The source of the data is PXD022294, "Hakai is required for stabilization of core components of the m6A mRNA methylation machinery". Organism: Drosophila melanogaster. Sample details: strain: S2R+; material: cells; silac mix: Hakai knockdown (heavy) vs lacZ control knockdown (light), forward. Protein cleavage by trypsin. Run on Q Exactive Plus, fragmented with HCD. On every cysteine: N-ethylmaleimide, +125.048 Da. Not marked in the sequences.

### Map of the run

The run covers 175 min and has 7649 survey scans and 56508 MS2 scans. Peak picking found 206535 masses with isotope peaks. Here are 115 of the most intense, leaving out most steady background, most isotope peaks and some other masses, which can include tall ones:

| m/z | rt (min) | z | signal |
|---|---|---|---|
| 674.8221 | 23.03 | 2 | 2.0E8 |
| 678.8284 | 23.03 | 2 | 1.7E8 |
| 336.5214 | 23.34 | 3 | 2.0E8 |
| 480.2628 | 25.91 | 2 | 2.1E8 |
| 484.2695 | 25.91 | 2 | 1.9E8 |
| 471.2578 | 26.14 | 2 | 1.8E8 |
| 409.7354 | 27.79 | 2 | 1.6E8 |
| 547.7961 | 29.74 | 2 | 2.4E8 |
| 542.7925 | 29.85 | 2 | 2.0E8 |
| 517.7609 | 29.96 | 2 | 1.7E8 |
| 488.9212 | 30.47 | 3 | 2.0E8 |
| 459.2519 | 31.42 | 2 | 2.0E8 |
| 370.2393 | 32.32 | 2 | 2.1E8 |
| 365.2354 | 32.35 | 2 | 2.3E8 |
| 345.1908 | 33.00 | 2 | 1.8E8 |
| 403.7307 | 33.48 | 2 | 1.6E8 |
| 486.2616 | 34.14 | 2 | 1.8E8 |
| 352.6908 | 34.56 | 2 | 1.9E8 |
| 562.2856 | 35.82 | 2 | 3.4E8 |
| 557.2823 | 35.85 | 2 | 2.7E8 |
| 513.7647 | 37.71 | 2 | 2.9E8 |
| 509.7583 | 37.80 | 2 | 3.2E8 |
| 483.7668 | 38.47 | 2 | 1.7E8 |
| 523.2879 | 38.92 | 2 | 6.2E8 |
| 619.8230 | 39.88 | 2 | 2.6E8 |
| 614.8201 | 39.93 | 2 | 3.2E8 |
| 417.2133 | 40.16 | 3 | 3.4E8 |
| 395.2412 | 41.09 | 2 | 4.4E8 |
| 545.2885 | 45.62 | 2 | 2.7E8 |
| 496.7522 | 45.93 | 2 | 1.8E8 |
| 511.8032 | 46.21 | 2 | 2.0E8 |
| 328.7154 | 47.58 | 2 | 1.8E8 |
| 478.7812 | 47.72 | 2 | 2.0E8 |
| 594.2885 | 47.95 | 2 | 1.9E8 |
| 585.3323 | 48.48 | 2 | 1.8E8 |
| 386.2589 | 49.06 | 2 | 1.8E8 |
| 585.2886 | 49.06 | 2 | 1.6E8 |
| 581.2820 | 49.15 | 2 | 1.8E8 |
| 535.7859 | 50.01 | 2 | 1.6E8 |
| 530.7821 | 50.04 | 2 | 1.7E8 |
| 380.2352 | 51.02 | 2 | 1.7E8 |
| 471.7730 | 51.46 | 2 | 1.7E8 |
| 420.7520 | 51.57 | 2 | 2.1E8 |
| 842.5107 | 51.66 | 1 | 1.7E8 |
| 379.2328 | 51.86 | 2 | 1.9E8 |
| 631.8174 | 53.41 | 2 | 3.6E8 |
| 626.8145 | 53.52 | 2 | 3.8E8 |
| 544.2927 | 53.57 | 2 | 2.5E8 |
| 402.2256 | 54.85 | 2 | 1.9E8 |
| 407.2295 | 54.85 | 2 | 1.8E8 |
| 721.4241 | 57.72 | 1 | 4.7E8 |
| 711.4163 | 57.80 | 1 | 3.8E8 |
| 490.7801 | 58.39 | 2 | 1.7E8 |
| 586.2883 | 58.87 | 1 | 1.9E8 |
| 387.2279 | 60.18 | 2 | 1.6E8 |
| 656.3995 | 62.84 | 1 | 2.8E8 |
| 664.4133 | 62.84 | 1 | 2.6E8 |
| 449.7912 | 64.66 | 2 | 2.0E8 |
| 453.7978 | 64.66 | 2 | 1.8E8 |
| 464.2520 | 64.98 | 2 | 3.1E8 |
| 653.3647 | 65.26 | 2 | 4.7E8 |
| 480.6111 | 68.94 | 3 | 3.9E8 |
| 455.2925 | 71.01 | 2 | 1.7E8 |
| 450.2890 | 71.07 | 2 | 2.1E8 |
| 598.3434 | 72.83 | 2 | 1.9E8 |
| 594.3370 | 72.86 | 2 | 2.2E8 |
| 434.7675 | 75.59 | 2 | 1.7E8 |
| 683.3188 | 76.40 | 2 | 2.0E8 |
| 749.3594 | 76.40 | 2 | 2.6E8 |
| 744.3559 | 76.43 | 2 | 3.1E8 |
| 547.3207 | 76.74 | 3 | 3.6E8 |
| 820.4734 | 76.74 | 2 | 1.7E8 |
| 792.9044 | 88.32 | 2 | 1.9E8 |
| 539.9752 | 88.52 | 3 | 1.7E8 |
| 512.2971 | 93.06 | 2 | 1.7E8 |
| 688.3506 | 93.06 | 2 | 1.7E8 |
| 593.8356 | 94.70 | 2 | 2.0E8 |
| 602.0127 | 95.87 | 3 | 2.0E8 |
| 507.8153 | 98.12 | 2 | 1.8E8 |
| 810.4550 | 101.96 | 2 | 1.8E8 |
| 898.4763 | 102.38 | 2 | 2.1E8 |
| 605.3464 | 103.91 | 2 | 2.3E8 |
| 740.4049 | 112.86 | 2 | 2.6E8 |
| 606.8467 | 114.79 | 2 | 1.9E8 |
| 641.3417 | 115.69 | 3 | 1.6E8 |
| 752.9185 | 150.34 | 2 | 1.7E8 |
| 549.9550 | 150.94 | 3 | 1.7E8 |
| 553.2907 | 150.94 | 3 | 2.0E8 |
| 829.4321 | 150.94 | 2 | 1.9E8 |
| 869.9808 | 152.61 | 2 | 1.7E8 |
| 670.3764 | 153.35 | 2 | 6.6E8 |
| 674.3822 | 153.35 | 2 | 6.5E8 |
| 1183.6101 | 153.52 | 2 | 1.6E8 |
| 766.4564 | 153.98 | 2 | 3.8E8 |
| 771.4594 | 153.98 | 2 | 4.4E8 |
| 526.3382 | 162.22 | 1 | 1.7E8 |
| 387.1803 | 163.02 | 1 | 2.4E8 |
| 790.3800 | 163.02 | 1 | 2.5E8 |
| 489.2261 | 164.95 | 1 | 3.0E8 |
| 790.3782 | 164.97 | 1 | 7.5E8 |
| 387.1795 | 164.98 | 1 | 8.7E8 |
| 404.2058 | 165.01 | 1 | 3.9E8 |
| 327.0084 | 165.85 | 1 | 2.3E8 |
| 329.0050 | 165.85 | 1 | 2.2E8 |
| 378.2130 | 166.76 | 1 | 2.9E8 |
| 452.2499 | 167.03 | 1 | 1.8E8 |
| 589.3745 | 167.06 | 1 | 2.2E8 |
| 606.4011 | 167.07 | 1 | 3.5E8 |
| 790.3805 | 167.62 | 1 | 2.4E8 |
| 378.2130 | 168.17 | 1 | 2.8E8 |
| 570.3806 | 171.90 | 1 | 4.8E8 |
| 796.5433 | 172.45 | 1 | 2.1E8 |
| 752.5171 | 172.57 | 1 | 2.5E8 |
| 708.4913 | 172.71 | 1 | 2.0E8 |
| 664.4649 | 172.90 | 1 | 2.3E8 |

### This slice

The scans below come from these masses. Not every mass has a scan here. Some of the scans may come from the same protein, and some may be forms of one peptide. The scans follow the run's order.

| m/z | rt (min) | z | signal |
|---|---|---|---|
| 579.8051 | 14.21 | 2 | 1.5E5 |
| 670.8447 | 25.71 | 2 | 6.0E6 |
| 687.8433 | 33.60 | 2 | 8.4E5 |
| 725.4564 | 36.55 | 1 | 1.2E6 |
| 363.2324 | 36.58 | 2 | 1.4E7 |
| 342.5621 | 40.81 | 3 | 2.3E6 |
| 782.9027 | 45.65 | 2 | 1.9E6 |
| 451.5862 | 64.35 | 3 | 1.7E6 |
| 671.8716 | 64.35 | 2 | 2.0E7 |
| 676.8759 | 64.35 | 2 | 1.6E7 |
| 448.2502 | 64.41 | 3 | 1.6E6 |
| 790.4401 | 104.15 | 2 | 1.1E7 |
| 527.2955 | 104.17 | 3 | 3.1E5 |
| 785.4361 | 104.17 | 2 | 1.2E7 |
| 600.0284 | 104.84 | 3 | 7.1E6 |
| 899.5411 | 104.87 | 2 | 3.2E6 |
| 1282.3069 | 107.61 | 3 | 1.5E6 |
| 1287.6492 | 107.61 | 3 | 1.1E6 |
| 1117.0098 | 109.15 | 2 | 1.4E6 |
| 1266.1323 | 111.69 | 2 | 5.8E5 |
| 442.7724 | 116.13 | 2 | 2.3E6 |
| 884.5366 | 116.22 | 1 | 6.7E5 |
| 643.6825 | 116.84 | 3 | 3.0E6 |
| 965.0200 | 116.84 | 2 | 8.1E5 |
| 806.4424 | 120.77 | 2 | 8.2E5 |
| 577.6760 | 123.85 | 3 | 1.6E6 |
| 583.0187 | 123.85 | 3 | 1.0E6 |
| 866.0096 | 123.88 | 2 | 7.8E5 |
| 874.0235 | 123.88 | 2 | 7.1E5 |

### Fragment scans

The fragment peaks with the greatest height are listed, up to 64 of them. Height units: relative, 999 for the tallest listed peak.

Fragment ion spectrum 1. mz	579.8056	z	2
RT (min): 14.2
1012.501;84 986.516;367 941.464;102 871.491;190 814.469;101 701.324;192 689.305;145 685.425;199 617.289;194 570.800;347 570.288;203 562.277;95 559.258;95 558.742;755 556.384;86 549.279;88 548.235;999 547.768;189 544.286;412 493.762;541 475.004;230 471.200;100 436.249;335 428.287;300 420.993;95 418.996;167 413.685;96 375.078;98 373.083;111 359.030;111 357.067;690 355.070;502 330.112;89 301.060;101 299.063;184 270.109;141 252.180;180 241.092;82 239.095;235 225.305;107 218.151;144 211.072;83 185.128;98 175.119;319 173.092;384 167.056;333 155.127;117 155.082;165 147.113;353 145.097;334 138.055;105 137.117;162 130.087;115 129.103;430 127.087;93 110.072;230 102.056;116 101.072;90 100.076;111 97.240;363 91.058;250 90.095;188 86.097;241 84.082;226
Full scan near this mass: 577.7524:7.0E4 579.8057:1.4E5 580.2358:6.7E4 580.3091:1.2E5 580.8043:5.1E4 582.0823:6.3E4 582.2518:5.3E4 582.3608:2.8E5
Assigned peaks:
- 84.08: imm. K-NH3
- 86.10: imm. L/I
- 102.06: imm. E
- 129.10: y1-H2O
- 130.09: y1-NH3
- 145.10: a2
- 147.11: y1
- 155.08: b2-H2O
- 173.09: b2
- 218.15: y2
- 270.11: b3-H2O
- 428.29: y4
- 436.25: y8++
- 493.76: y9++
- 544.29: y10++
- 556.38: y5
- 570.80: p-H2O++
- 685.43: y6
- 814.47: y7
- 871.49: y8
- 941.46: b9
- 986.52: y9
- 1012.50: b10
Putative peptide: ATN[+0.9840]GEEKPLAK - near certain
From: DNA-binding protein modulo (mod, P13469)

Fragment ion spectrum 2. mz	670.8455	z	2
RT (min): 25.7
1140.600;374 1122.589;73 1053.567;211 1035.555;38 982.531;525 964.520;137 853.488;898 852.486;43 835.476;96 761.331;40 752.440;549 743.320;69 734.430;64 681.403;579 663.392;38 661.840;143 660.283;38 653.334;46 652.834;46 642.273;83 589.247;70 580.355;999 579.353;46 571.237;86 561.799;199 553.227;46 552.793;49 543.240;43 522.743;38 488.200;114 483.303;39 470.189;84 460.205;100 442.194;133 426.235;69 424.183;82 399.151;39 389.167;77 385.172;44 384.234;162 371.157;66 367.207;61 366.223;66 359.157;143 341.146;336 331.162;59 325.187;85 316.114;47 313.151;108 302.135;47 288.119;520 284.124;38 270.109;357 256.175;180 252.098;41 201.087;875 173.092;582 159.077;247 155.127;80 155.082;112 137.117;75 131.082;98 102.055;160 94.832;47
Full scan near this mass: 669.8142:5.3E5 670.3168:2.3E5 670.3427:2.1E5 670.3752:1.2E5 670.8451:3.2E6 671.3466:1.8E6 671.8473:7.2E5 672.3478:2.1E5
Assigned peaks:
- 102.06: imm. E
- 131.08: int(SA-CO)
- 137.12: y1-H2O
- 155.13: y1
- 159.08: int(SA)
- 173.09: a2
- 201.09: b2
- 256.18: y2
- 270.11: b3-H2O
- 284.12: int(AET-H2O)
- 288.12: b3
- 302.14: int(AET)
- 325.19: int(PVQ)
- 331.16: a4
- 341.15: b4-H2O
- 359.16: b4
- 366.22: y3-H2O
- 367.21: y3-NH3
- 384.23: y3
- 389.17: int(SAET)
- 426.24: int(TPVQ)
- 460.21: a5
- 470.19: b5-H2O
- 483.30: y4
- 488.20: b5
- 561.80: y11-H2O++
- 571.24: b6-H2O
- 580.36: y5
- 589.25: b6
- 642.27: b7-H2O
- 660.28: b7
- 661.84: p-H2O++
- 663.39: y6-H2O
- 681.40: y6
- 734.43: y7-H2O
- 743.32: b8-H2O
- 752.44: y7
- 761.33: b8
- 835.48: y8-H2O
- 853.49: y8
- 964.52: y9-H2O
- 982.53: y9
- 1035.56: y10-H2O
- 1053.57: y10
- 1122.59: y11-H2O
- 1140.60: y11
Putative peptide: AESAETATPVQTK[+8.0142] - near certain
From: LD30155p (lost, Q9VN21)

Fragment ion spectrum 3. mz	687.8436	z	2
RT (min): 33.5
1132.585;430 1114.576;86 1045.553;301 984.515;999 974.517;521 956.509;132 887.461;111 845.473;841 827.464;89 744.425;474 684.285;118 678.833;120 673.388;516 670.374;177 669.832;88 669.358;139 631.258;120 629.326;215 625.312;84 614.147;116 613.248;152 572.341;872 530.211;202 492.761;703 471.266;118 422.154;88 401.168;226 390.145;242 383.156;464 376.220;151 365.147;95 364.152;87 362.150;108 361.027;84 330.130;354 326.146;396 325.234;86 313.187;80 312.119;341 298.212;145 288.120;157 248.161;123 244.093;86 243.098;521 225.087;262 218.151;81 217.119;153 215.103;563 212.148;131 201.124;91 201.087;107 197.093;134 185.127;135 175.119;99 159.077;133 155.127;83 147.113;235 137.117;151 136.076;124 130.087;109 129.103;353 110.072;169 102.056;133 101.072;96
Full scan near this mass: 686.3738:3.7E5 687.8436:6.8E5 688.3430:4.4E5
Assigned peaks:
- 101.07: imm. Q
- 102.06: imm. E
- 129.10: y1-H2O
- 130.09: y1-NH3
- 147.11: y1
- 159.08: int(SA)
- 201.09: int(AE)
- 215.10: a2
- 225.09: b2-H2O
- 243.10: b2
- 248.16: y2
- 288.12: int(ESA)
- 312.12: b3-H2O
- 330.13: b3
- 376.22: y3
- 383.16: b4-H2O
- 401.17: b4
- 530.21: b5
- 572.34: y5
- 613.25: b6-H2O
- 631.26: b6
- 673.39: y6
- 678.83: p-H2O++
- 684.29: b7-H2O
- 744.43: y7
- 827.46: y8-H2O
- 845.47: y8
- 956.51: y9-H2O
- 974.52: y9
- 1045.55: y10
- 1114.58: y11-H2O
- 1132.59: y11
Putative peptide: [+42.0106]-AESAETATPVQTK - very likely
From: LD30155p (lost, Q9VN21)

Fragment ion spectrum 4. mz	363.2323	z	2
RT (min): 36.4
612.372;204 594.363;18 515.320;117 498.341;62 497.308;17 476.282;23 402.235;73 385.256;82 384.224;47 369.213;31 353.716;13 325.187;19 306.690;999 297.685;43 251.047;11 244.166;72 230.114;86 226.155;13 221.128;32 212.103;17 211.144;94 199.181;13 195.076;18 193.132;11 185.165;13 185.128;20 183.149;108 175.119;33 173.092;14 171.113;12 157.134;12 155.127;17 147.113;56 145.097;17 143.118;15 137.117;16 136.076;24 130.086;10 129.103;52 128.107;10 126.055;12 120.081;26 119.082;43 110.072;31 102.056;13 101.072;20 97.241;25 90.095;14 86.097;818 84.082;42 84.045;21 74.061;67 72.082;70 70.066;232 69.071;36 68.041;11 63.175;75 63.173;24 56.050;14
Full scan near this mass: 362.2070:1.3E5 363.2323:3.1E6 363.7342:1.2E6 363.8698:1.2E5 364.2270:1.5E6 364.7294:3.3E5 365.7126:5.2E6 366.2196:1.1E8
Assigned peaks:
- 70.07: imm. P
- 74.06: imm. T
- 84.08: imm. K-NH3
- 86.10: imm. L/I
- 129.10: y1-H2O
- 130.09: y1-NH3
- 143.12: int(LG-CO)
- 147.11: y1
- 171.11: int(LG)
- 183.15: a2
- 193.13: b2-H2O
- 211.14: b2
- 226.16: y2-H2O
- 244.17: y2
- 297.69: y6-H2O++
- 306.69: y6++
- 369.21: int(PLGT)
- 384.22: y4-H2O
- 402.24: y4
- 497.31: y5-H2O
- 515.32: y5
- 594.36: y6-H2O
- 612.37: y6
Putative peptide: IPLGTPK - very likely
From: DNA-binding protein modulo (mod, P13469)

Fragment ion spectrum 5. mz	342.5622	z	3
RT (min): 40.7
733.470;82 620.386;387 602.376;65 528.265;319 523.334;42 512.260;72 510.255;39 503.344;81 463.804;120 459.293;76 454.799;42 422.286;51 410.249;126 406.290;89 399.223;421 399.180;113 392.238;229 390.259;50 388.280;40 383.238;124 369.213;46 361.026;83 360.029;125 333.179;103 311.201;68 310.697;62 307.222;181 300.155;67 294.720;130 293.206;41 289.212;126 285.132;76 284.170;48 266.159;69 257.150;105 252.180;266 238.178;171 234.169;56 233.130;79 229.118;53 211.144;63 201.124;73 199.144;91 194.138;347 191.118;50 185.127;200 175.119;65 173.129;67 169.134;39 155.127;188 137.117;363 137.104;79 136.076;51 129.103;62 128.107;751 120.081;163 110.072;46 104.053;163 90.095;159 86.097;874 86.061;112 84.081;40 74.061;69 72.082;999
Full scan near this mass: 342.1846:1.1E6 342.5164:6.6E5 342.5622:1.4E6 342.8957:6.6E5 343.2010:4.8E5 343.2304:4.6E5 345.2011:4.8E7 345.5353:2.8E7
Assigned peaks:
- 72.08: imm. V
- 74.06: imm. T
- 86.10: imm. L/I
- 129.10: a2
- 137.12: y1-H2O
- 155.13: y1
- 234.17: y2-H2O
- 252.18: y2
- 293.21: b3
- 307.22: int(GK[+8.0142]I)
- 310.70: y6++
- 369.21: int(PLGT)
- 388.28: b4-H2O
- 392.24: y4-H2O
- 406.29: b4
- 410.25: y4
- 454.80: y9-H2O++
- 463.80: y9++
- 503.34: b5
- 523.33: y5
- 602.38: y6-H2O
- 620.39: y6
- 733.47: y7
Putative peptide: VGK[+8.0142]IPLGTPK[+8.0142] - near certain
From: DNA-binding protein modulo (mod, P13469)

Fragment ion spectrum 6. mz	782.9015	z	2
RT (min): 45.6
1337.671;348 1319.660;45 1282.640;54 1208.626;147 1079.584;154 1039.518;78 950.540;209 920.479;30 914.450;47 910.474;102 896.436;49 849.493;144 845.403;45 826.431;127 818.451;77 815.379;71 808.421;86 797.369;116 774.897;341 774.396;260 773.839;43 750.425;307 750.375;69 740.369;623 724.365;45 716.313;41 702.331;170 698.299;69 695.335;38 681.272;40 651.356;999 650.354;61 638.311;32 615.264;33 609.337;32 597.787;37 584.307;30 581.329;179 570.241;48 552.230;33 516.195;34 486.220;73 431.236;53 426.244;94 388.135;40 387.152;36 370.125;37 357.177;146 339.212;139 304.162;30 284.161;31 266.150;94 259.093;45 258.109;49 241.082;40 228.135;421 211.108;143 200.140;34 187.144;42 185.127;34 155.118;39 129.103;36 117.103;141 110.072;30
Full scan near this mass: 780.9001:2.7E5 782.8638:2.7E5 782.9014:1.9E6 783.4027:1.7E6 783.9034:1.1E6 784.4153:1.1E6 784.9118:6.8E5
Assigned peaks:
- 200.14: a2
- 211.11: b2-NH3
- 228.14: b2
- 241.08: int(EE-H2O)
- 258.11: int(QE)
- 259.09: int(EE)
- 339.21: y3
- 357.18: b3
- 370.13: int(EEE-H2O)
- 387.15: int(QEE)
- 388.14: int(EEE)
- 426.24: y4
- 486.22: b4
- 516.20: int(QEEE)
- 615.26: b5
- 651.36: y6
- 698.30: b6-H2O
- 716.31: b6
- 724.37: y13-H2O++
- 750.43: y7
- 774.40: p-NH3++
- 774.90: p-NH3++ isotope
- 797.37: b7-H2O
- 815.38: b7
- 849.49: y8
- 896.44: b8-H2O
- 914.45: b8
- 950.54: y9
- 1079.58: y10
- 1208.63: y11
- 1319.66: y12-H2O
- 1337.67: y12
Putative peptide: VQEEETVVPQSPSK[+8.0142] - near certain
From: DNA-binding protein modulo (mod, P13469)

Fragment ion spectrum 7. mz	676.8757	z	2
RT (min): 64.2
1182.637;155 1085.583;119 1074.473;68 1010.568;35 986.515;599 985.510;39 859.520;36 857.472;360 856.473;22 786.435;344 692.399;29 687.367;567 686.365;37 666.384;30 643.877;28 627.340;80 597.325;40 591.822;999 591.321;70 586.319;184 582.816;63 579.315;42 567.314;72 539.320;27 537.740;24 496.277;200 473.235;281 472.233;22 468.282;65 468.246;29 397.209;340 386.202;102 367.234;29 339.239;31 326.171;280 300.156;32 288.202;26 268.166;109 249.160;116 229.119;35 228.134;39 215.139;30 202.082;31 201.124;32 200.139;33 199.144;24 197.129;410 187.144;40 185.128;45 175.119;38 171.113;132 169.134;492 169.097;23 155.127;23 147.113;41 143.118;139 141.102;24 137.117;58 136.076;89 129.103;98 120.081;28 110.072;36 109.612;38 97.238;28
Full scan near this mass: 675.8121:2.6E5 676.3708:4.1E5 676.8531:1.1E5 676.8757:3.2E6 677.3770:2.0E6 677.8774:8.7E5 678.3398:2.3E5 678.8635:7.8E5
Assigned peaks:
- 141.10: int(AP-CO)
- 143.12: a2
- 169.10: int(AP)
- 169.13: int(PV-CO)
- 171.11: b2
- 185.13: y1
- 187.14: int(TI-CO)
- 197.13: int(PV)
- 201.12: int(VT)
- 202.08: int(SN)
- 215.14: int(TI)
- 229.12: int(VE)
- 268.17: b3
- 300.16: int(VEA)
- 326.17: int(PVE)
- 339.24: a4
- 367.23: b4
- 386.20: y3
- 397.21: int(APVE)
- 468.28: a5
- 473.24: y4
- 496.28: b5
- 539.32: a6
- 567.31: b6
- 582.82: y11-H2O++
- 586.32: y5
- 591.82: y11++
- 597.33: int(PVEAVT)
- 627.34: y12++
- 666.38: b7
- 687.37: y6
- 786.44: y7
- 857.47: y8
- 986.52: y9
- 1085.58: y10
- 1182.64: y11
Putative peptide: VAPVEAVTISSNR[+10.0083] - near certain
From: DNA-binding protein modulo (mod, P13469)

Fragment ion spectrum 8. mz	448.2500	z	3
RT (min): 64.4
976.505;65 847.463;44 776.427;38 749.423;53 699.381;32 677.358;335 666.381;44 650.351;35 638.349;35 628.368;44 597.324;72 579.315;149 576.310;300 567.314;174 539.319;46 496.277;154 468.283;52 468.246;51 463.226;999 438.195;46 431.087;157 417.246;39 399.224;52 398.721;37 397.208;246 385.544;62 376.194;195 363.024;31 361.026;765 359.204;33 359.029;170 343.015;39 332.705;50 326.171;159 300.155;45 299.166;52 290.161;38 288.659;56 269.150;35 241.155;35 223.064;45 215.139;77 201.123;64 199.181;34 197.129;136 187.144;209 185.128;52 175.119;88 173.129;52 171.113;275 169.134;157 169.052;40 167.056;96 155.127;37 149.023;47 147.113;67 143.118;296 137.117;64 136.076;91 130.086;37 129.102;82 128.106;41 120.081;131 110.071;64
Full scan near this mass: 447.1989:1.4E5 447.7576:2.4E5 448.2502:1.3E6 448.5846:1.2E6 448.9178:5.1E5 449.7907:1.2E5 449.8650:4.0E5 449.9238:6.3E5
Relative to scan 7, the neutral mass is about 10.01 Da lighter. The peaks in common include scan 7's b2, b5, b6 and b7. Moved by the same mass: that scan's y1 to 175.12, y3 to 376.19, y4 to 463.23, y5 to 576.31, y6 to 677.36.
Assigned peaks:
- 143.12: a2
- 169.13: int(PV-CO)
- 171.11: b2
- 173.13: int(VT-CO)
- 175.12: y1
- 187.14: int(TI-CO)
- 197.13: int(PV)
- 201.12: int(VT)
- 215.14: int(TI)
- 288.66: y5++
- 300.16: int(VEA)
- 326.17: int(PVE)
- 376.19: y3
- 397.21: int(APVE)
- 399.22: int(VEAV)
- 463.23: y4
- 468.28: a5
- 496.28: b5
- 539.32: a6
- 567.31: b6
- 576.31: y5
- 597.32: int(PVEAVT)
- 666.38: b7
- 677.36: y6
- 749.42: b8-H2O
- 776.43: y7
- 847.46: y8
- 976.51: y9
Putative peptide: VAPVEAVTISSNR - near certain
From: DNA-binding protein modulo (mod, P13469)

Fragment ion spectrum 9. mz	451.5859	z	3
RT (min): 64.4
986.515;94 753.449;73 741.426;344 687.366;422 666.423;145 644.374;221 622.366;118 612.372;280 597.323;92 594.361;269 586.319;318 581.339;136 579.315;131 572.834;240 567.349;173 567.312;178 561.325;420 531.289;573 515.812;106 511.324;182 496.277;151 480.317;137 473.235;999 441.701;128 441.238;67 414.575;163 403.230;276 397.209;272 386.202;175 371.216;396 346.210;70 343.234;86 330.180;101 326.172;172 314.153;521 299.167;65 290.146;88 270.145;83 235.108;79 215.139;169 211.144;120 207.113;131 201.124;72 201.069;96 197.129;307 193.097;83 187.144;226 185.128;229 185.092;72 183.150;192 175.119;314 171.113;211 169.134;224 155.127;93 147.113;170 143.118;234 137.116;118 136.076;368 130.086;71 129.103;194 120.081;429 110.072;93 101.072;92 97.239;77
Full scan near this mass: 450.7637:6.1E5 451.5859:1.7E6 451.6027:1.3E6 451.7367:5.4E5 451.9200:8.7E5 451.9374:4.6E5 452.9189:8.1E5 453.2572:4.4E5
The same neutral mass as scan 7, at another charge and at about the same time. The peaks in common include scan 7's b5, b6, y1, y3, y4, y5, y6 and y9.
Assigned peaks:
- 143.12: a2
- 171.11: b2
- 185.09: y3-NH3++
- 185.13: y1
- 299.17: y2
- 326.17: int(PVE)
- 386.20: y3
- 397.21: int(APVE)
- 473.24: y4
- 496.28: b5
- 567.31: b6
- 586.32: y5
- 597.32: int(PVEAVT)
- 687.37: y6
- 986.52: y9
Putative peptide: VAPVEAVTISSNR[+10.0083] - near certain
From: DNA-binding protein modulo (mod, P13469)

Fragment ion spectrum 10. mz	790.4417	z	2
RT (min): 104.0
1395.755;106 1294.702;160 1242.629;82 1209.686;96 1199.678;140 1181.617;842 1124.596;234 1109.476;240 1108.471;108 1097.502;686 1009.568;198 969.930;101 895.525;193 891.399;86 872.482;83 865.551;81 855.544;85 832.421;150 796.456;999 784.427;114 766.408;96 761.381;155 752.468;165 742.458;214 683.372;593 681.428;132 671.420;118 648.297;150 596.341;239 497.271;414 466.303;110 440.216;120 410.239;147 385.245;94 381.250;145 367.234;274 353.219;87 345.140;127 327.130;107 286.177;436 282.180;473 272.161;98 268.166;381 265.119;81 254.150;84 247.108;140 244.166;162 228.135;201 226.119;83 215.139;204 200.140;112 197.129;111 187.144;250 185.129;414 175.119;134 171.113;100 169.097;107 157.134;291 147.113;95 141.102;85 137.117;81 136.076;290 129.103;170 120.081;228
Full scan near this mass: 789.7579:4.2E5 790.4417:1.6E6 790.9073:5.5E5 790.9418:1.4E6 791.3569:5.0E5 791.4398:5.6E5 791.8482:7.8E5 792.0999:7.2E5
Assigned peaks:
- 157.13: a2
- 171.11: int(LG)
- 185.13: b2
- 187.14: int(LT-CO)
- 197.13: int(LT-H2O)
- 215.14: int(LT)
- 226.12: int(QP)
- 254.15: int(TLG-H2O)
- 268.17: b3-H2O
- 272.16: int(TLG)
- 282.18: y2
- 286.18: b3
- 381.25: b4-H2O
- 385.25: int(LTLG)
- 410.24: y3
- 497.27: y4
- 596.34: y5
- 683.37: y6
- 766.41: b8-H2O
- 784.43: b8
- 796.46: y7
- 895.53: y8
- 1009.57: y9
- 1124.60: y10
- 1181.62: y11
- 1294.70: y12
- 1395.76: b14
Putative peptide: ALTLGDNVLSVSQPR[+10.0083] - near certain
From: DNA-binding protein modulo (mod, P13469)

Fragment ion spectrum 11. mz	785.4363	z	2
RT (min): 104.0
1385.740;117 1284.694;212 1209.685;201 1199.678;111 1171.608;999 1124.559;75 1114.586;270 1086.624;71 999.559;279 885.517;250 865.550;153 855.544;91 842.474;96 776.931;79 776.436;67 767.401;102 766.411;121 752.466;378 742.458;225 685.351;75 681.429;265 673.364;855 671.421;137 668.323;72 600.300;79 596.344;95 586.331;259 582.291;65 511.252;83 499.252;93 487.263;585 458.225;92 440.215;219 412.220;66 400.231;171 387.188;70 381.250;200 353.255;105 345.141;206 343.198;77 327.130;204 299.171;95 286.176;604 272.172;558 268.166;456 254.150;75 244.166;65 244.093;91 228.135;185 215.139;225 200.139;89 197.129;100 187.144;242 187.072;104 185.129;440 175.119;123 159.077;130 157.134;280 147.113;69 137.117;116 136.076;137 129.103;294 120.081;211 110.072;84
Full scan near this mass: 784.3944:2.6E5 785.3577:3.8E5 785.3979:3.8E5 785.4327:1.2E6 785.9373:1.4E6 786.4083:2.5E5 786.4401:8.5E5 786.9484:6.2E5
Compared with scan 10, this peptide measures about 10.01 Da lighter. Recurring here: scan 10's b2 and b3. Moved by the same mass: that scan's y2 to 272.17, y3 to 400.23, y4 to 487.26, y5 to 586.33, y6 to 673.36.
Assigned peaks:
- 157.13: a2
- 175.12: y1
- 185.13: b2
- 187.14: int(LT-CO)
- 197.13: int(LT-H2O)
- 215.14: int(LT)
- 268.17: b3-H2O
- 272.17: y2
- 286.18: b3
- 381.25: b4-H2O
- 387.19: int(TLGD)
- 400.23: y3
- 412.22: int(VSQP)
- 487.26: y4
- 586.33: y5
- 668.32: b7-NH3
- 673.36: y6
- 685.35: b7
- 766.41: b8-H2O
- 767.40: b8-NH3
- 776.44: p-H2O++
- 776.93: p-H2O++ isotope
- 885.52: y8
- 999.56: y9
- 1114.59: y10
- 1171.61: y11
- 1284.69: y12
- 1385.74: y13
Putative peptide: ALTLGDNVLSVSQPR - near certain
From: DNA-binding protein modulo (mod, P13469)

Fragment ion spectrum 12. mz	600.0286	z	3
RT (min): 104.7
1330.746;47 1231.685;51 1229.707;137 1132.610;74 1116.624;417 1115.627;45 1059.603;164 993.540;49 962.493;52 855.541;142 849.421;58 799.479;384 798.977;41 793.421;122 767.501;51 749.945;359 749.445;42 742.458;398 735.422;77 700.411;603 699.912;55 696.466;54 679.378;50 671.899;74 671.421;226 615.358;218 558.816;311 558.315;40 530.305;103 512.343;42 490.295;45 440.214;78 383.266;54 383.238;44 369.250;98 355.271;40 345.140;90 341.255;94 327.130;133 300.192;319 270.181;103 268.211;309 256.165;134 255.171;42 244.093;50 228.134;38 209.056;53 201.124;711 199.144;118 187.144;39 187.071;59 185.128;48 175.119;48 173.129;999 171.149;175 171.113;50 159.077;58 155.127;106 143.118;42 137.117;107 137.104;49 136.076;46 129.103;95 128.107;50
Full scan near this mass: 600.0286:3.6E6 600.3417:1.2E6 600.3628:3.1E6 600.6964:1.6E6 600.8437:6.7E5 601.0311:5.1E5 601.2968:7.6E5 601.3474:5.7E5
Assigned peaks:
- 137.12: y1-H2O
- 143.12: int(GL-CO)
- 155.13: y1
- 171.11: int(GL)
- 171.15: int(VV-CO)
- 173.13: a2
- 199.14: int(VV)
- 201.12: b2
- 228.13: int(NI)
- 256.17: int(VVG)
- 268.21: y2
- 270.18: int(VGL)
- 300.19: b3
- 369.25: int(VVGL)
- 383.24: y3
- 383.27: int(VGLI)
- 530.31: y9++
- 558.82: y10++
- 615.36: y11++
- 671.90: y12++
- 699.91: b14-NH3++
- 700.41: y13++
- 735.42: y6
- 749.95: y14++
- 799.48: y15++
- 1059.60: y9
- 1116.62: y10
- 1229.71: y11
Putative peptide: TVVVGLIGPNITK[+8.0142]DDLK[+8.0142] - near certain
From: DNA-binding protein modulo (mod, P13469)

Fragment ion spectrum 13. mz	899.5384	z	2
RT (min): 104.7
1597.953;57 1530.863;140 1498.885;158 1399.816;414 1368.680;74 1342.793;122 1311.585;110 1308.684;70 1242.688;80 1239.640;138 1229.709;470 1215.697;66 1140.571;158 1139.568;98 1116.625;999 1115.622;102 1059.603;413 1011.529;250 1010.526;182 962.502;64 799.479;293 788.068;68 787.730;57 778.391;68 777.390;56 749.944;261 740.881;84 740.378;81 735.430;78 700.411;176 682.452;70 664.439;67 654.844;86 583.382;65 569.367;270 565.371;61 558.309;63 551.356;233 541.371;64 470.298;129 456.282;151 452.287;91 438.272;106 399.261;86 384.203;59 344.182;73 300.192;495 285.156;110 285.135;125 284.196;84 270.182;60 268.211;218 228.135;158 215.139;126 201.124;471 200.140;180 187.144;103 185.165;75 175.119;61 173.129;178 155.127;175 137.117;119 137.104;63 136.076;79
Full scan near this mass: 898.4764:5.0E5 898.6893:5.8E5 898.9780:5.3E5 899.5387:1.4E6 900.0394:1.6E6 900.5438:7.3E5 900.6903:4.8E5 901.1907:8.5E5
Same neutral mass as scan 12, at another charge and at about the same time. The peaks in common include that scan's y2, y6, y9, y10, y11, y13++, y14++ and y15++.
Assigned peaks:
- 137.12: y1-H2O
- 155.13: y1
- 173.13: a2
- 187.14: int(IT-CO)
- 200.14: int(NI-CO)
- 201.12: b2
- 215.14: int(IT)
- 228.14: int(NI)
- 268.21: y2
- 270.18: int(VGL)
- 284.20: int(GLI)
- 300.19: b3
- 399.26: b4
- 438.27: b5-H2O
- 456.28: b5
- 541.37: a6
- 551.36: b6-H2O
- 569.37: b6
- 664.44: b7-H2O
- 682.45: b7
- 700.41: y13++
- 735.43: y6
- 749.94: y14++
- 799.48: y15++
- 1059.60: y9
- 1116.63: y10
- 1229.71: y11
- 1342.79: y12
- 1399.82: y13
- 1498.89: y14
- 1530.86: b15
- 1597.95: y15
Putative peptide: TVVVGLIGPNITK[+8.0142]DDLK[+8.0142] - near certain
From: DNA-binding protein modulo (mod, P13469)

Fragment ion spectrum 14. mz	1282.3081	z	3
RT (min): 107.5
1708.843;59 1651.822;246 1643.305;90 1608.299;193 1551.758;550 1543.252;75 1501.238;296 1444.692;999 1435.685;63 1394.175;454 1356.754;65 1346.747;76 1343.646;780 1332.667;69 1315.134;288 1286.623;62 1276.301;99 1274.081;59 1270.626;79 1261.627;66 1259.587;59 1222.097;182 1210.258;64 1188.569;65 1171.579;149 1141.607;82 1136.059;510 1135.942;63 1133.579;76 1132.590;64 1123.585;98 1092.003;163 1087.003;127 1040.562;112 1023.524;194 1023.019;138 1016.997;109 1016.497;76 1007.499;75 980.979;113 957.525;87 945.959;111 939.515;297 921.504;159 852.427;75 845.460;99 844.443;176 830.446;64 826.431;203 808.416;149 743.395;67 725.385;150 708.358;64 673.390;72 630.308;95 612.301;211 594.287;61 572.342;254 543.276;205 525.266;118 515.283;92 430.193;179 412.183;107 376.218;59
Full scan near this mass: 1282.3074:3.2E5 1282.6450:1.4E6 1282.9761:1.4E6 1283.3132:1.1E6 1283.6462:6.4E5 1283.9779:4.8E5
Compared with scan 3, this peptide measures about 2470.23 Da heavier. Shared peaks include scan 3's y3, y5, y6 and y11.
Assigned peaks:
- 376.22: y3
- 412.18: b4-H2O
- 430.19: b4
- 515.28: a5
- 525.27: b5-H2O
- 543.28: b5
- 572.34: y5
- 612.30: b6-H2O
- 630.31: b6
- 673.39: y6
- 725.39: b7-H2O
- 743.40: b7
- 826.43: b8-H2O
- 844.44: b8
- 852.43: y17++
- 939.52: b9-H2O
- 957.53: b9
- 980.98: y20++
- 1007.50: y21-H2O++
- 1016.50: y21++
- 1017.00: y21++ isotope
- 1040.56: b10-H2O
- 1132.59: y11
- 1136.06: y24++
- 1141.61: b11-H2O
- 1171.58: y25++
- 1222.10: y26++
- 1261.63: y12
- 1276.30: p-H2O+++
- 1286.62: y27++
- 1315.13: y28++
- 1332.67: y13
- 1343.65: y29++
- 1394.18: y30++
- 1435.69: y31-H2O++
- 1444.69: y31++
- 1501.24: y32++
- 1543.25: y33-NH3++
- 1551.76: y33++
- 1608.30: y34++
- 1643.31: y35-NH3++
- 1651.82: y35++
Putative peptide: SLNDLSLTITTGGETAPAAAAGEGGEKAESAETATPVQTK - near certain
From: LD30155p (lost, Q9VN21)

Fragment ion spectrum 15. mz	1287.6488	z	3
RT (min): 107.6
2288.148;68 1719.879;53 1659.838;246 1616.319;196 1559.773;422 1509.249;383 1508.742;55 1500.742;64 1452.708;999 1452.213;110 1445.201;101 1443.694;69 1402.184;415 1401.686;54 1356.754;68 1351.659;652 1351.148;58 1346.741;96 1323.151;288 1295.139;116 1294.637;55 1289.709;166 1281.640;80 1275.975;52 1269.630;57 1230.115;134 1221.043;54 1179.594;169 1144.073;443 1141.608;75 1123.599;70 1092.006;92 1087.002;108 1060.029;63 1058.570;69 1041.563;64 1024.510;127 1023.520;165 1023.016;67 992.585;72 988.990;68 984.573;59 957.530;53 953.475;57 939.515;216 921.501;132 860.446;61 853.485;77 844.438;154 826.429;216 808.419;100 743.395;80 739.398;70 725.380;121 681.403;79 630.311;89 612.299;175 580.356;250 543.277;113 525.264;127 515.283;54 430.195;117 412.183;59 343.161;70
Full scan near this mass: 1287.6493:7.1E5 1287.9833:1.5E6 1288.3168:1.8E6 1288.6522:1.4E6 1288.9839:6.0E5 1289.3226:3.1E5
Against scan 14, this peptide measures about 16.02 Da heavier. The peaks in common include that scan's b4, b5, b6, b7, b8 and b9. Shifted by that mass, divided by the ion's charge: scan 14's y17++ to 860.45, y20++ to 988.99, y21++ to 1024.51, y24++ to 1144.07, y25++ to 1179.59.
Assigned peaks:
- 343.16: int(LND)
- 412.18: b4-H2O
- 430.20: b4
- 515.28: a5
- 525.26: b5-H2O
- 543.28: b5
- 580.36: y5
- 612.30: b6-H2O
- 630.31: b6
- 681.40: y6
- 725.38: b7-H2O
- 743.40: b7
- 826.43: b8-H2O
- 844.44: b8
- 853.49: y8
- 860.45: y17++
- 939.52: b9-H2O
- 953.48: y19++
- 957.53: b9
- 988.99: y20++
- 1024.51: y21++
- 1058.57: b10
- 1060.03: y22++
- 1141.61: b11-H2O
- 1144.07: y24++
- 1179.59: y25++
- 1230.12: y26++
- 1281.64: p-H2O+++
- 1294.64: y27++
- 1295.14: y27++ isotope
- 1323.15: y28++
- 1351.66: y29++
- 1402.18: y30++
- 1443.69: y31-H2O++
- 1452.71: y31++
- 1500.74: y32-NH3++
- 1509.25: y32++
- 1559.77: y33++
- 1616.32: y34++
- 1659.84: y35++
- 1719.88: y17
Putative peptide: SLNDLSLTITTGGETAPAAAAGEGGEK[+8.0142]AESAETATPVQTK[+8.0142] - near certain
From: LD30155p (lost, Q9VN21)

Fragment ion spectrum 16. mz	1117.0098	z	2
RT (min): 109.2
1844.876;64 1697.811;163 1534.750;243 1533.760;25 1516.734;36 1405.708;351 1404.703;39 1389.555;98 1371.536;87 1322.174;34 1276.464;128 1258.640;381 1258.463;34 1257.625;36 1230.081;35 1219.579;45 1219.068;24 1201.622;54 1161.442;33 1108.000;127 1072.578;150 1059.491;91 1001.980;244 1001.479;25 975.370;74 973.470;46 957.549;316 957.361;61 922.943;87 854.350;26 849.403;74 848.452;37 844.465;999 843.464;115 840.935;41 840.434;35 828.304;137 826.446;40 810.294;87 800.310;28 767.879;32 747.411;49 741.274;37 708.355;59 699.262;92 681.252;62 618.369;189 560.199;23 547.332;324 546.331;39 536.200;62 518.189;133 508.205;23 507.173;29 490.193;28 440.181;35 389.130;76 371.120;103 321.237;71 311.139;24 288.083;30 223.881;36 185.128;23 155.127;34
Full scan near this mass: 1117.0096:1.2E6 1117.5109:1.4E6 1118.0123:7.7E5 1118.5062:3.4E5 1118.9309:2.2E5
Assigned peaks: no ion series assigned
Putative peptide: not identified

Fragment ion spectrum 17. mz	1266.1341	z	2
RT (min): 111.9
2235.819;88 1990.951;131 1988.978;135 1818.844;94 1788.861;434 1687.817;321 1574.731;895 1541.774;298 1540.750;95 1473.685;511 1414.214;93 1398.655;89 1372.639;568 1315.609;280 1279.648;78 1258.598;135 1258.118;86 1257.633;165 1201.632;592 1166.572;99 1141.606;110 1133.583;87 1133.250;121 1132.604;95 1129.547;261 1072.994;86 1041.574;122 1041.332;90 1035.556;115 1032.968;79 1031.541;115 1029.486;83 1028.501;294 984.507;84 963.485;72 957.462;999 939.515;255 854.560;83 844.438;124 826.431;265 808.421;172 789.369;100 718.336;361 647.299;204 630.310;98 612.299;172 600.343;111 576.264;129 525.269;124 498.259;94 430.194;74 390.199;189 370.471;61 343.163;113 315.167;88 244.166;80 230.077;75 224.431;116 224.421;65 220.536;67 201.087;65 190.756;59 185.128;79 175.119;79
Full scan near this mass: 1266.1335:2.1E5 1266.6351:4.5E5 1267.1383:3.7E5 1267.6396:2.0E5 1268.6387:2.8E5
Relative to scan 14, this peptide measures about 1313.65 Da lighter. Recurring here: that scan's b4, b6 and b8.
Assigned peaks:
- 230.08: int(ND)
- 315.17: b3
- 343.16: int(LND)
- 390.20: y4
- 430.19: b4
- 525.27: b5-H2O
- 576.26: y6
- 612.30: b6-H2O
- 630.31: b6
- 647.30: y7
- 718.34: y8
- 789.37: y9
- 826.43: b8-H2O
- 844.44: b8
- 939.52: b9-H2O
- 957.46: y11
- 1028.50: y12
- 1129.55: y13
- 1141.61: b11-H2O
- 1258.60: y14
- 1315.61: y15
- 1372.64: y16
- 1473.69: y17
- 1574.73: y18
- 1687.82: y19
- 1788.86: y20
- 1988.98: y22
Putative peptide: SLNDLSLTITTGGETAPAAAAGEGGEK - near certain
From: LD30155p (lost, Q9VN21)

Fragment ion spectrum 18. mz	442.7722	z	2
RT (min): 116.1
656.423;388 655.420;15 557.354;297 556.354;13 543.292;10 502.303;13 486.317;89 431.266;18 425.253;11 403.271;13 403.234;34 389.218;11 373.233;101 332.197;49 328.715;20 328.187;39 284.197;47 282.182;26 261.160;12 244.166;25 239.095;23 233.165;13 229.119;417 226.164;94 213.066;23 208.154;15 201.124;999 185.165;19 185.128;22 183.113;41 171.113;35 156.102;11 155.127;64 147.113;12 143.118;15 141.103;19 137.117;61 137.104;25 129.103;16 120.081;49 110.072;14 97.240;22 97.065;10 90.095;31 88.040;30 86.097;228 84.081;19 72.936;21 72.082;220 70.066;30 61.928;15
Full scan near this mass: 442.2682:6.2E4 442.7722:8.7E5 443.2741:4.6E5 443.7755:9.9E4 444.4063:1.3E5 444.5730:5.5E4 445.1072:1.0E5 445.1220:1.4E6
Assigned peaks:
- 72.08: imm. V
- 86.10: imm. L/I
- 88.04: a1
- 120.08: imm. F
- 137.12: y1-H2O
- 143.12: int(VA-CO)
- 155.13: y1
- 171.11: int(VA)
- 185.13: int(AL)
- 201.12: a2
- 208.15: y2-H2O
- 226.16: y2
- 229.12: b2
- 233.17: int(LF-CO)
- 261.16: int(LF)
- 284.20: int(LVA)
- 328.19: b3
- 328.72: y6++
- 332.20: int(ALF)
- 373.23: y3
- 403.23: int(ALFA)
- 431.27: int(VALF)
- 486.32: y4
- 557.35: y5
- 656.42: y6
Putative peptide: DLVALFAK[+8.0142] - near certain
From: DNA-binding protein modulo (mod, P13469)

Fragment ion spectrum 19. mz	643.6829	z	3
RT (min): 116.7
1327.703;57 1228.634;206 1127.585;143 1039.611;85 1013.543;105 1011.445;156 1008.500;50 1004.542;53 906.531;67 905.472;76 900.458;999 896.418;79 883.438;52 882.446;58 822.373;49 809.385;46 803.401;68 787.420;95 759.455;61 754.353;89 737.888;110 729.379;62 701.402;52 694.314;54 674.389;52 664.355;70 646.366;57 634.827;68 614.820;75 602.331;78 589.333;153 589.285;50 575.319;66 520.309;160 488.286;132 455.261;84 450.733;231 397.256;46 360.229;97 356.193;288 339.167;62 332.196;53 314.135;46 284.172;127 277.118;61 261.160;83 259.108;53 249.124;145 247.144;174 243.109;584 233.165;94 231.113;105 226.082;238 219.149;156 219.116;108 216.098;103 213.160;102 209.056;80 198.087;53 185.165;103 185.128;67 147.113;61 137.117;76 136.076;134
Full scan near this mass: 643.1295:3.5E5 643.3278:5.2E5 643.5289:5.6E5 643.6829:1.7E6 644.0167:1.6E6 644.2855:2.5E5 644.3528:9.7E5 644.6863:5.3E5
Assigned peaks:
- 136.08: imm. Y
- 147.11: y1
- 185.17: int(IV-CO)
- 198.09: int(TN-H2O)
- 213.16: int(IV)
- 216.10: int(TN)
- 219.15: int(VF-CO)
- 226.08: b2-NH3
- 243.11: b2
- 247.14: int(VF)
- 284.17: y2
- 339.17: b3-NH3
- 356.19: b3
- 360.23: int(IVF)
- 397.26: y3
- 450.73: y7++
- 455.26: b4
- 488.29: int(QIVF)
- 602.33: b5
- 614.82: y10++
- 664.36: y11++
- 701.40: b6
- 729.38: y12-NH3++
- 737.89: y12++
- 754.35: int(PNEYLH)
- 787.42: y13++
- 803.40: y6
- 882.45: y7-H2O
- 883.44: y7-NH3
- 900.46: y7
- 1013.54: y8
- 1127.59: y9
- 1228.63: y10
- 1327.70: y11
Putative peptide: NQIVFVTNLPNEYLHK - near certain
From: DNA-binding protein modulo (mod, P13469)

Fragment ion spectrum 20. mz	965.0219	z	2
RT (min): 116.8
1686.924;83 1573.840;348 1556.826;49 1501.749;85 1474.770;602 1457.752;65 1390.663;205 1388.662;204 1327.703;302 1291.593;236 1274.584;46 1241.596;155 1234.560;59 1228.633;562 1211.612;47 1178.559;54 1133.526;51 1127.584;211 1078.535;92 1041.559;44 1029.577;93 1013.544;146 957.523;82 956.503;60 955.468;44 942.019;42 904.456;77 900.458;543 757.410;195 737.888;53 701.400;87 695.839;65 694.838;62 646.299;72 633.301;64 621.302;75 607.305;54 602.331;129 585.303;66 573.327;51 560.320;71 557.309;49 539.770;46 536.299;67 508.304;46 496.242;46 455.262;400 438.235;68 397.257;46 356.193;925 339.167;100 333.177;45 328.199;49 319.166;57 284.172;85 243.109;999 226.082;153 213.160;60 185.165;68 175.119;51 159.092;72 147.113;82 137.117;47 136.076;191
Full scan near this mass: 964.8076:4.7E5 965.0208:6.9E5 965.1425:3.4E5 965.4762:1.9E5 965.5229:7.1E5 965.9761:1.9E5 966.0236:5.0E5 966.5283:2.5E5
The same neutral mass as scan 19, in a different charge state and at about the same time. Recurring here: scan 19's y2, y3, y7, y8, y9, y10, y11 and y12++.
Assigned peaks:
- 136.08: imm. Y
- 147.11: y1
- 185.17: int(IV-CO)
- 213.16: int(IV)
- 226.08: b2-NH3
- 243.11: b2
- 284.17: y2
- 328.20: a3
- 339.17: b3-NH3
- 356.19: b3
- 397.26: y3
- 438.24: b4-NH3
- 455.26: b4
- 560.32: y4
- 585.30: b5-NH3
- 602.33: b5
- 701.40: b6
- 737.89: y12++
- 900.46: y7
- 956.50: p-NH3++
- 1013.54: y8
- 1029.58: b9
- 1127.58: y9
- 1211.61: y10-NH3
- 1228.63: y10
- 1327.70: y11
- 1457.75: y12-NH3
- 1474.77: y12
- 1556.83: y13-NH3
- 1573.84: y13
- 1686.92: y14
Putative peptide: NQIVFVTNLPNEYLHK - near certain
From: DNA-binding protein modulo (mod, P13469)

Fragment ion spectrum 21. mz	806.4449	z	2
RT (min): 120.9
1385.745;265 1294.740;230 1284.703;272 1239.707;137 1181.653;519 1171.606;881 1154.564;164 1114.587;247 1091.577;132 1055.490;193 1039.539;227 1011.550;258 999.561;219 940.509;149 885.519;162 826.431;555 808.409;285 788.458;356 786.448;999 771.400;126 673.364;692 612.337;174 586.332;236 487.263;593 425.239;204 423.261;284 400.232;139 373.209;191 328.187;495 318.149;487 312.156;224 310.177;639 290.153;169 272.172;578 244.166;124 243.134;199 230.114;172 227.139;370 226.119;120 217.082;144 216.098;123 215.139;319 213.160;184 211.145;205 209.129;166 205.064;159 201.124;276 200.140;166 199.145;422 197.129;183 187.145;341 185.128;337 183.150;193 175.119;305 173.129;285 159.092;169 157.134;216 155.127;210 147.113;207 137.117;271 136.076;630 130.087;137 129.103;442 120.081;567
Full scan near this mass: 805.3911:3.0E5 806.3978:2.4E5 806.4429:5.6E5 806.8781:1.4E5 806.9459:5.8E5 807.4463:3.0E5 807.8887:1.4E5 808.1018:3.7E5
Against scan 11, the neutral mass is about 42.02 Da heavier. Shared peaks include scan 11's y5, y6, y8, y9, y10, y11, y12 and y13. Shifted by that mass: that scan's b2 to 227.14, b3 to 328.19.
Assigned peaks:
- 173.13: int(LS-CO)
- 175.12: y1
- 187.15: int(LT-CO)
- 197.13: int(LT-H2O)
- 199.15: a2
- 201.12: int(LS)
- 209.13: b2-H2O
- 213.16: int(VL)
- 215.14: int(LT)
- 216.10: int(SQ)
- 226.12: int(QP)
- 227.14: b2
- 272.17: y2
- 310.18: b3-H2O
- 328.19: b3
- 400.23: y3
- 423.26: b4-H2O
- 487.26: y4
- 586.33: y5
- 673.36: y6
- 786.45: y7
- 826.43: b8
- 885.52: y8
- 999.56: y9
- 1114.59: y10
- 1171.61: y11
- 1284.70: y12
- 1385.75: y13
Putative peptide: [+42.0106]-ALTLGDNVLSVSQPR - very likely
From: DNA-binding protein modulo (mod, P13469)

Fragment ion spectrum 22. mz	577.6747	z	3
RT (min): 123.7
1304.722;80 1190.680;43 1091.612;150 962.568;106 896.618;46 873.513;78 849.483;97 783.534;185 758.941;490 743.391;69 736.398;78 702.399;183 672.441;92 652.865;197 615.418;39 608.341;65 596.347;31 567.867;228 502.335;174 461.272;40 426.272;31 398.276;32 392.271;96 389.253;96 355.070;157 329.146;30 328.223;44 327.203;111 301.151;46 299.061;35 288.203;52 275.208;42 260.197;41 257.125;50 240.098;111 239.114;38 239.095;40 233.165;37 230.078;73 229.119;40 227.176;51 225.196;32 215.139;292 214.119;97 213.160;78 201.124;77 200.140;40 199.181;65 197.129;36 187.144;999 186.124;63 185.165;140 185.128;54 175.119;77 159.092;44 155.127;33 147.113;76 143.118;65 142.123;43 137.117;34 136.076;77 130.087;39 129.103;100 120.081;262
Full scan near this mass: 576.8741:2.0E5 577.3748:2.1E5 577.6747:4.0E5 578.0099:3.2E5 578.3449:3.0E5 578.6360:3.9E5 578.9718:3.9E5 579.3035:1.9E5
Assigned peaks:
- 120.08: imm. F
- 129.10: y1-H2O
- 130.09: y1-NH3
- 147.11: y1
- 185.17: int(LV-CO)
- 186.12: int(VN-CO)
- 187.14: a2
- 197.13: b2-H2O
- 199.18: int(IL-CO)
- 201.12: int(VE-CO)
- 213.16: int(LV)
- 214.12: int(VN)
- 215.14: b2
- 227.18: int(IL)
- 229.12: int(VE)
- 275.21: y2
- 327.20: int(LVN)
- 328.22: b3
- 426.27: int(LVNV)
- 461.27: y4
- 608.34: y5
- 652.87: y11++
- 702.40: y12++
- 736.40: y6
- 758.94: y13++
- 849.48: y7
- 962.57: y8
- 1091.61: y9
- 1190.68: y10
- 1304.72: y11
Putative peptide: TILVNVELIQFGEKK - near certain
From: LD30155p (lost, Q9VN21)

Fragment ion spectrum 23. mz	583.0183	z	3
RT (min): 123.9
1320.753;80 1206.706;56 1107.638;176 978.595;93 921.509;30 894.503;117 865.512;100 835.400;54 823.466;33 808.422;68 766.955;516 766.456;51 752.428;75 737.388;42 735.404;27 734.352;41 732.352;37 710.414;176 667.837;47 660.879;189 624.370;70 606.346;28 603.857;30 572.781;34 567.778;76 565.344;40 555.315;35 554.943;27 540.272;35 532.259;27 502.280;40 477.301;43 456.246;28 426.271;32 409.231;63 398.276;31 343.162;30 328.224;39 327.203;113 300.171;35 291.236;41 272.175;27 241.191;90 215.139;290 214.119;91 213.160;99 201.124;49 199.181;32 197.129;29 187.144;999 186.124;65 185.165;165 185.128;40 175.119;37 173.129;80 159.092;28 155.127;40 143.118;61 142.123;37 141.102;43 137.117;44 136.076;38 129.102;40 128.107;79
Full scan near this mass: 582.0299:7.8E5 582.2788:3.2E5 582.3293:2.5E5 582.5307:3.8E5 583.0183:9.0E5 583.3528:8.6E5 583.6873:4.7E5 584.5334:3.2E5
Against scan 22, this peptide measures about 16.03 Da heavier. Shared peaks include that scan's b2 and b3. Moved by the same mass: scan 22's y2 to 291.24, y4 to 477.30, y5 to 624.37, y6 to 752.43, y7 to 865.51.
Assigned peaks:
- 137.12: y1-H2O
- 155.13: y1
- 185.17: int(LV-CO)
- 186.12: int(VN-CO)
- 187.14: a2
- 197.13: b2-H2O
- 213.16: int(LV)
- 214.12: int(VN)
- 215.14: b2
- 291.24: y2
- 327.20: int(LVN)
- 328.22: b3
- 343.16: int(NVE)
- 426.27: int(LVNV)
- 456.25: int(NVEL)
- 477.30: y4
- 603.86: y10++
- 624.37: y5
- 660.88: y11++
- 710.41: y12++
- 735.40: y6-NH3
- 752.43: y6
- 766.96: y13++
- 865.51: y7
- 978.60: y8
- 1107.64: y9
- 1206.71: y10
- 1320.75: y11
Putative peptide: TILVNVELIQFGEK[+8.0142]K[+8.0142] - near certain
From: LD30155p (lost, Q9VN21)

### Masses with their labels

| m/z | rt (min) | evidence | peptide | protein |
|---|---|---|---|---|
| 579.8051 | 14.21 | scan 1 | ATN[+0.9840]GEEKPLAK | mod |
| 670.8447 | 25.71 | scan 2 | AESAETATPVQTK[+8.0142] | lost |
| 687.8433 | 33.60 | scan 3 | [+42.0106]-AESAETATPVQTK | lost |
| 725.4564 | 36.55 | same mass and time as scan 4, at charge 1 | IPLGTPK | mod |
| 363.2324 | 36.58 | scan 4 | IPLGTPK | mod |
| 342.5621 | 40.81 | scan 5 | VGK[+8.0142]IPLGTPK[+8.0142] | mod |
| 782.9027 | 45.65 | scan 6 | VQEEETVVPQSPSK[+8.0142] | mod |
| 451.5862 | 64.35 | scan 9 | VAPVEAVTISSNR[+10.0083] | mod |
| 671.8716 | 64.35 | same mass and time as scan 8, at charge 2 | VAPVEAVTISSNR | mod |
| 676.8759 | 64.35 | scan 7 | VAPVEAVTISSNR[+10.0083] | mod |
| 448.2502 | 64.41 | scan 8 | VAPVEAVTISSNR | mod |
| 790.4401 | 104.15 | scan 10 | ALTLGDNVLSVSQPR[+10.0083] | mod |
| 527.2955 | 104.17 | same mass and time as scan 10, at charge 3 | ALTLGDNVLSVSQPR[+10.0083] | mod |
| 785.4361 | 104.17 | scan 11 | ALTLGDNVLSVSQPR | mod |
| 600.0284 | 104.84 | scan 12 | TVVVGLIGPNITK[+8.0142]DDLK[+8.0142] | mod |
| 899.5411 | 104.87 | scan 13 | TVVVGLIGPNITK[+8.0142]DDLK[+8.0142] | mod |
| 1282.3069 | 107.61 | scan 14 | SLNDLSLTITTGGETAPAAAAGEGGEKAESAETATPVQTK | lost |
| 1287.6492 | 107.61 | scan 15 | SLNDLSLTITTGGETAPAAAAGEGGEK[+8.0142]AESAETATPVQTK[+8.0142] | lost |
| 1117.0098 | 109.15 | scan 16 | no label | - |
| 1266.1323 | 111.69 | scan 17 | SLNDLSLTITTGGETAPAAAAGEGGEK | lost |
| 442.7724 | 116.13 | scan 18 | DLVALFAK[+8.0142] | mod |
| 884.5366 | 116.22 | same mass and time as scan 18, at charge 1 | DLVALFAK[+8.0142] | mod |
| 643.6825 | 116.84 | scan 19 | NQIVFVTNLPNEYLHK | mod |
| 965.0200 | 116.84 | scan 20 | NQIVFVTNLPNEYLHK | mod |
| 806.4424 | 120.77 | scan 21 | [+42.0106]-ALTLGDNVLSVSQPR | mod |
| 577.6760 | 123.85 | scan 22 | TILVNVELIQFGEKK | lost |
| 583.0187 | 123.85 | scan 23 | TILVNVELIQFGEK[+8.0142]K[+8.0142] | lost |
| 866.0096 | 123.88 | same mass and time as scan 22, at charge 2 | TILVNVELIQFGEKK | lost |
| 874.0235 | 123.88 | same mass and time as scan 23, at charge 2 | TILVNVELIQFGEK[+8.0142]K[+8.0142] | lost |

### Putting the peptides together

- Scans 1, 4, 5, 6, 7, 8, 9, 10, 11, 12, 13, 18, 19, 20 and 21: 9 peptides of DNA-binding protein modulo (mod, P13469). These scans cover residues 14-24, 32-45, 164-197, 236-250, 259-275 and 281-293 of its 542 residues.
- Scans 2, 3, 14, 15, 17, 22 and 23: 4 peptides of LD30155p (lost, Q9VN21). These scans cover residues 445-499 of its 545 residues.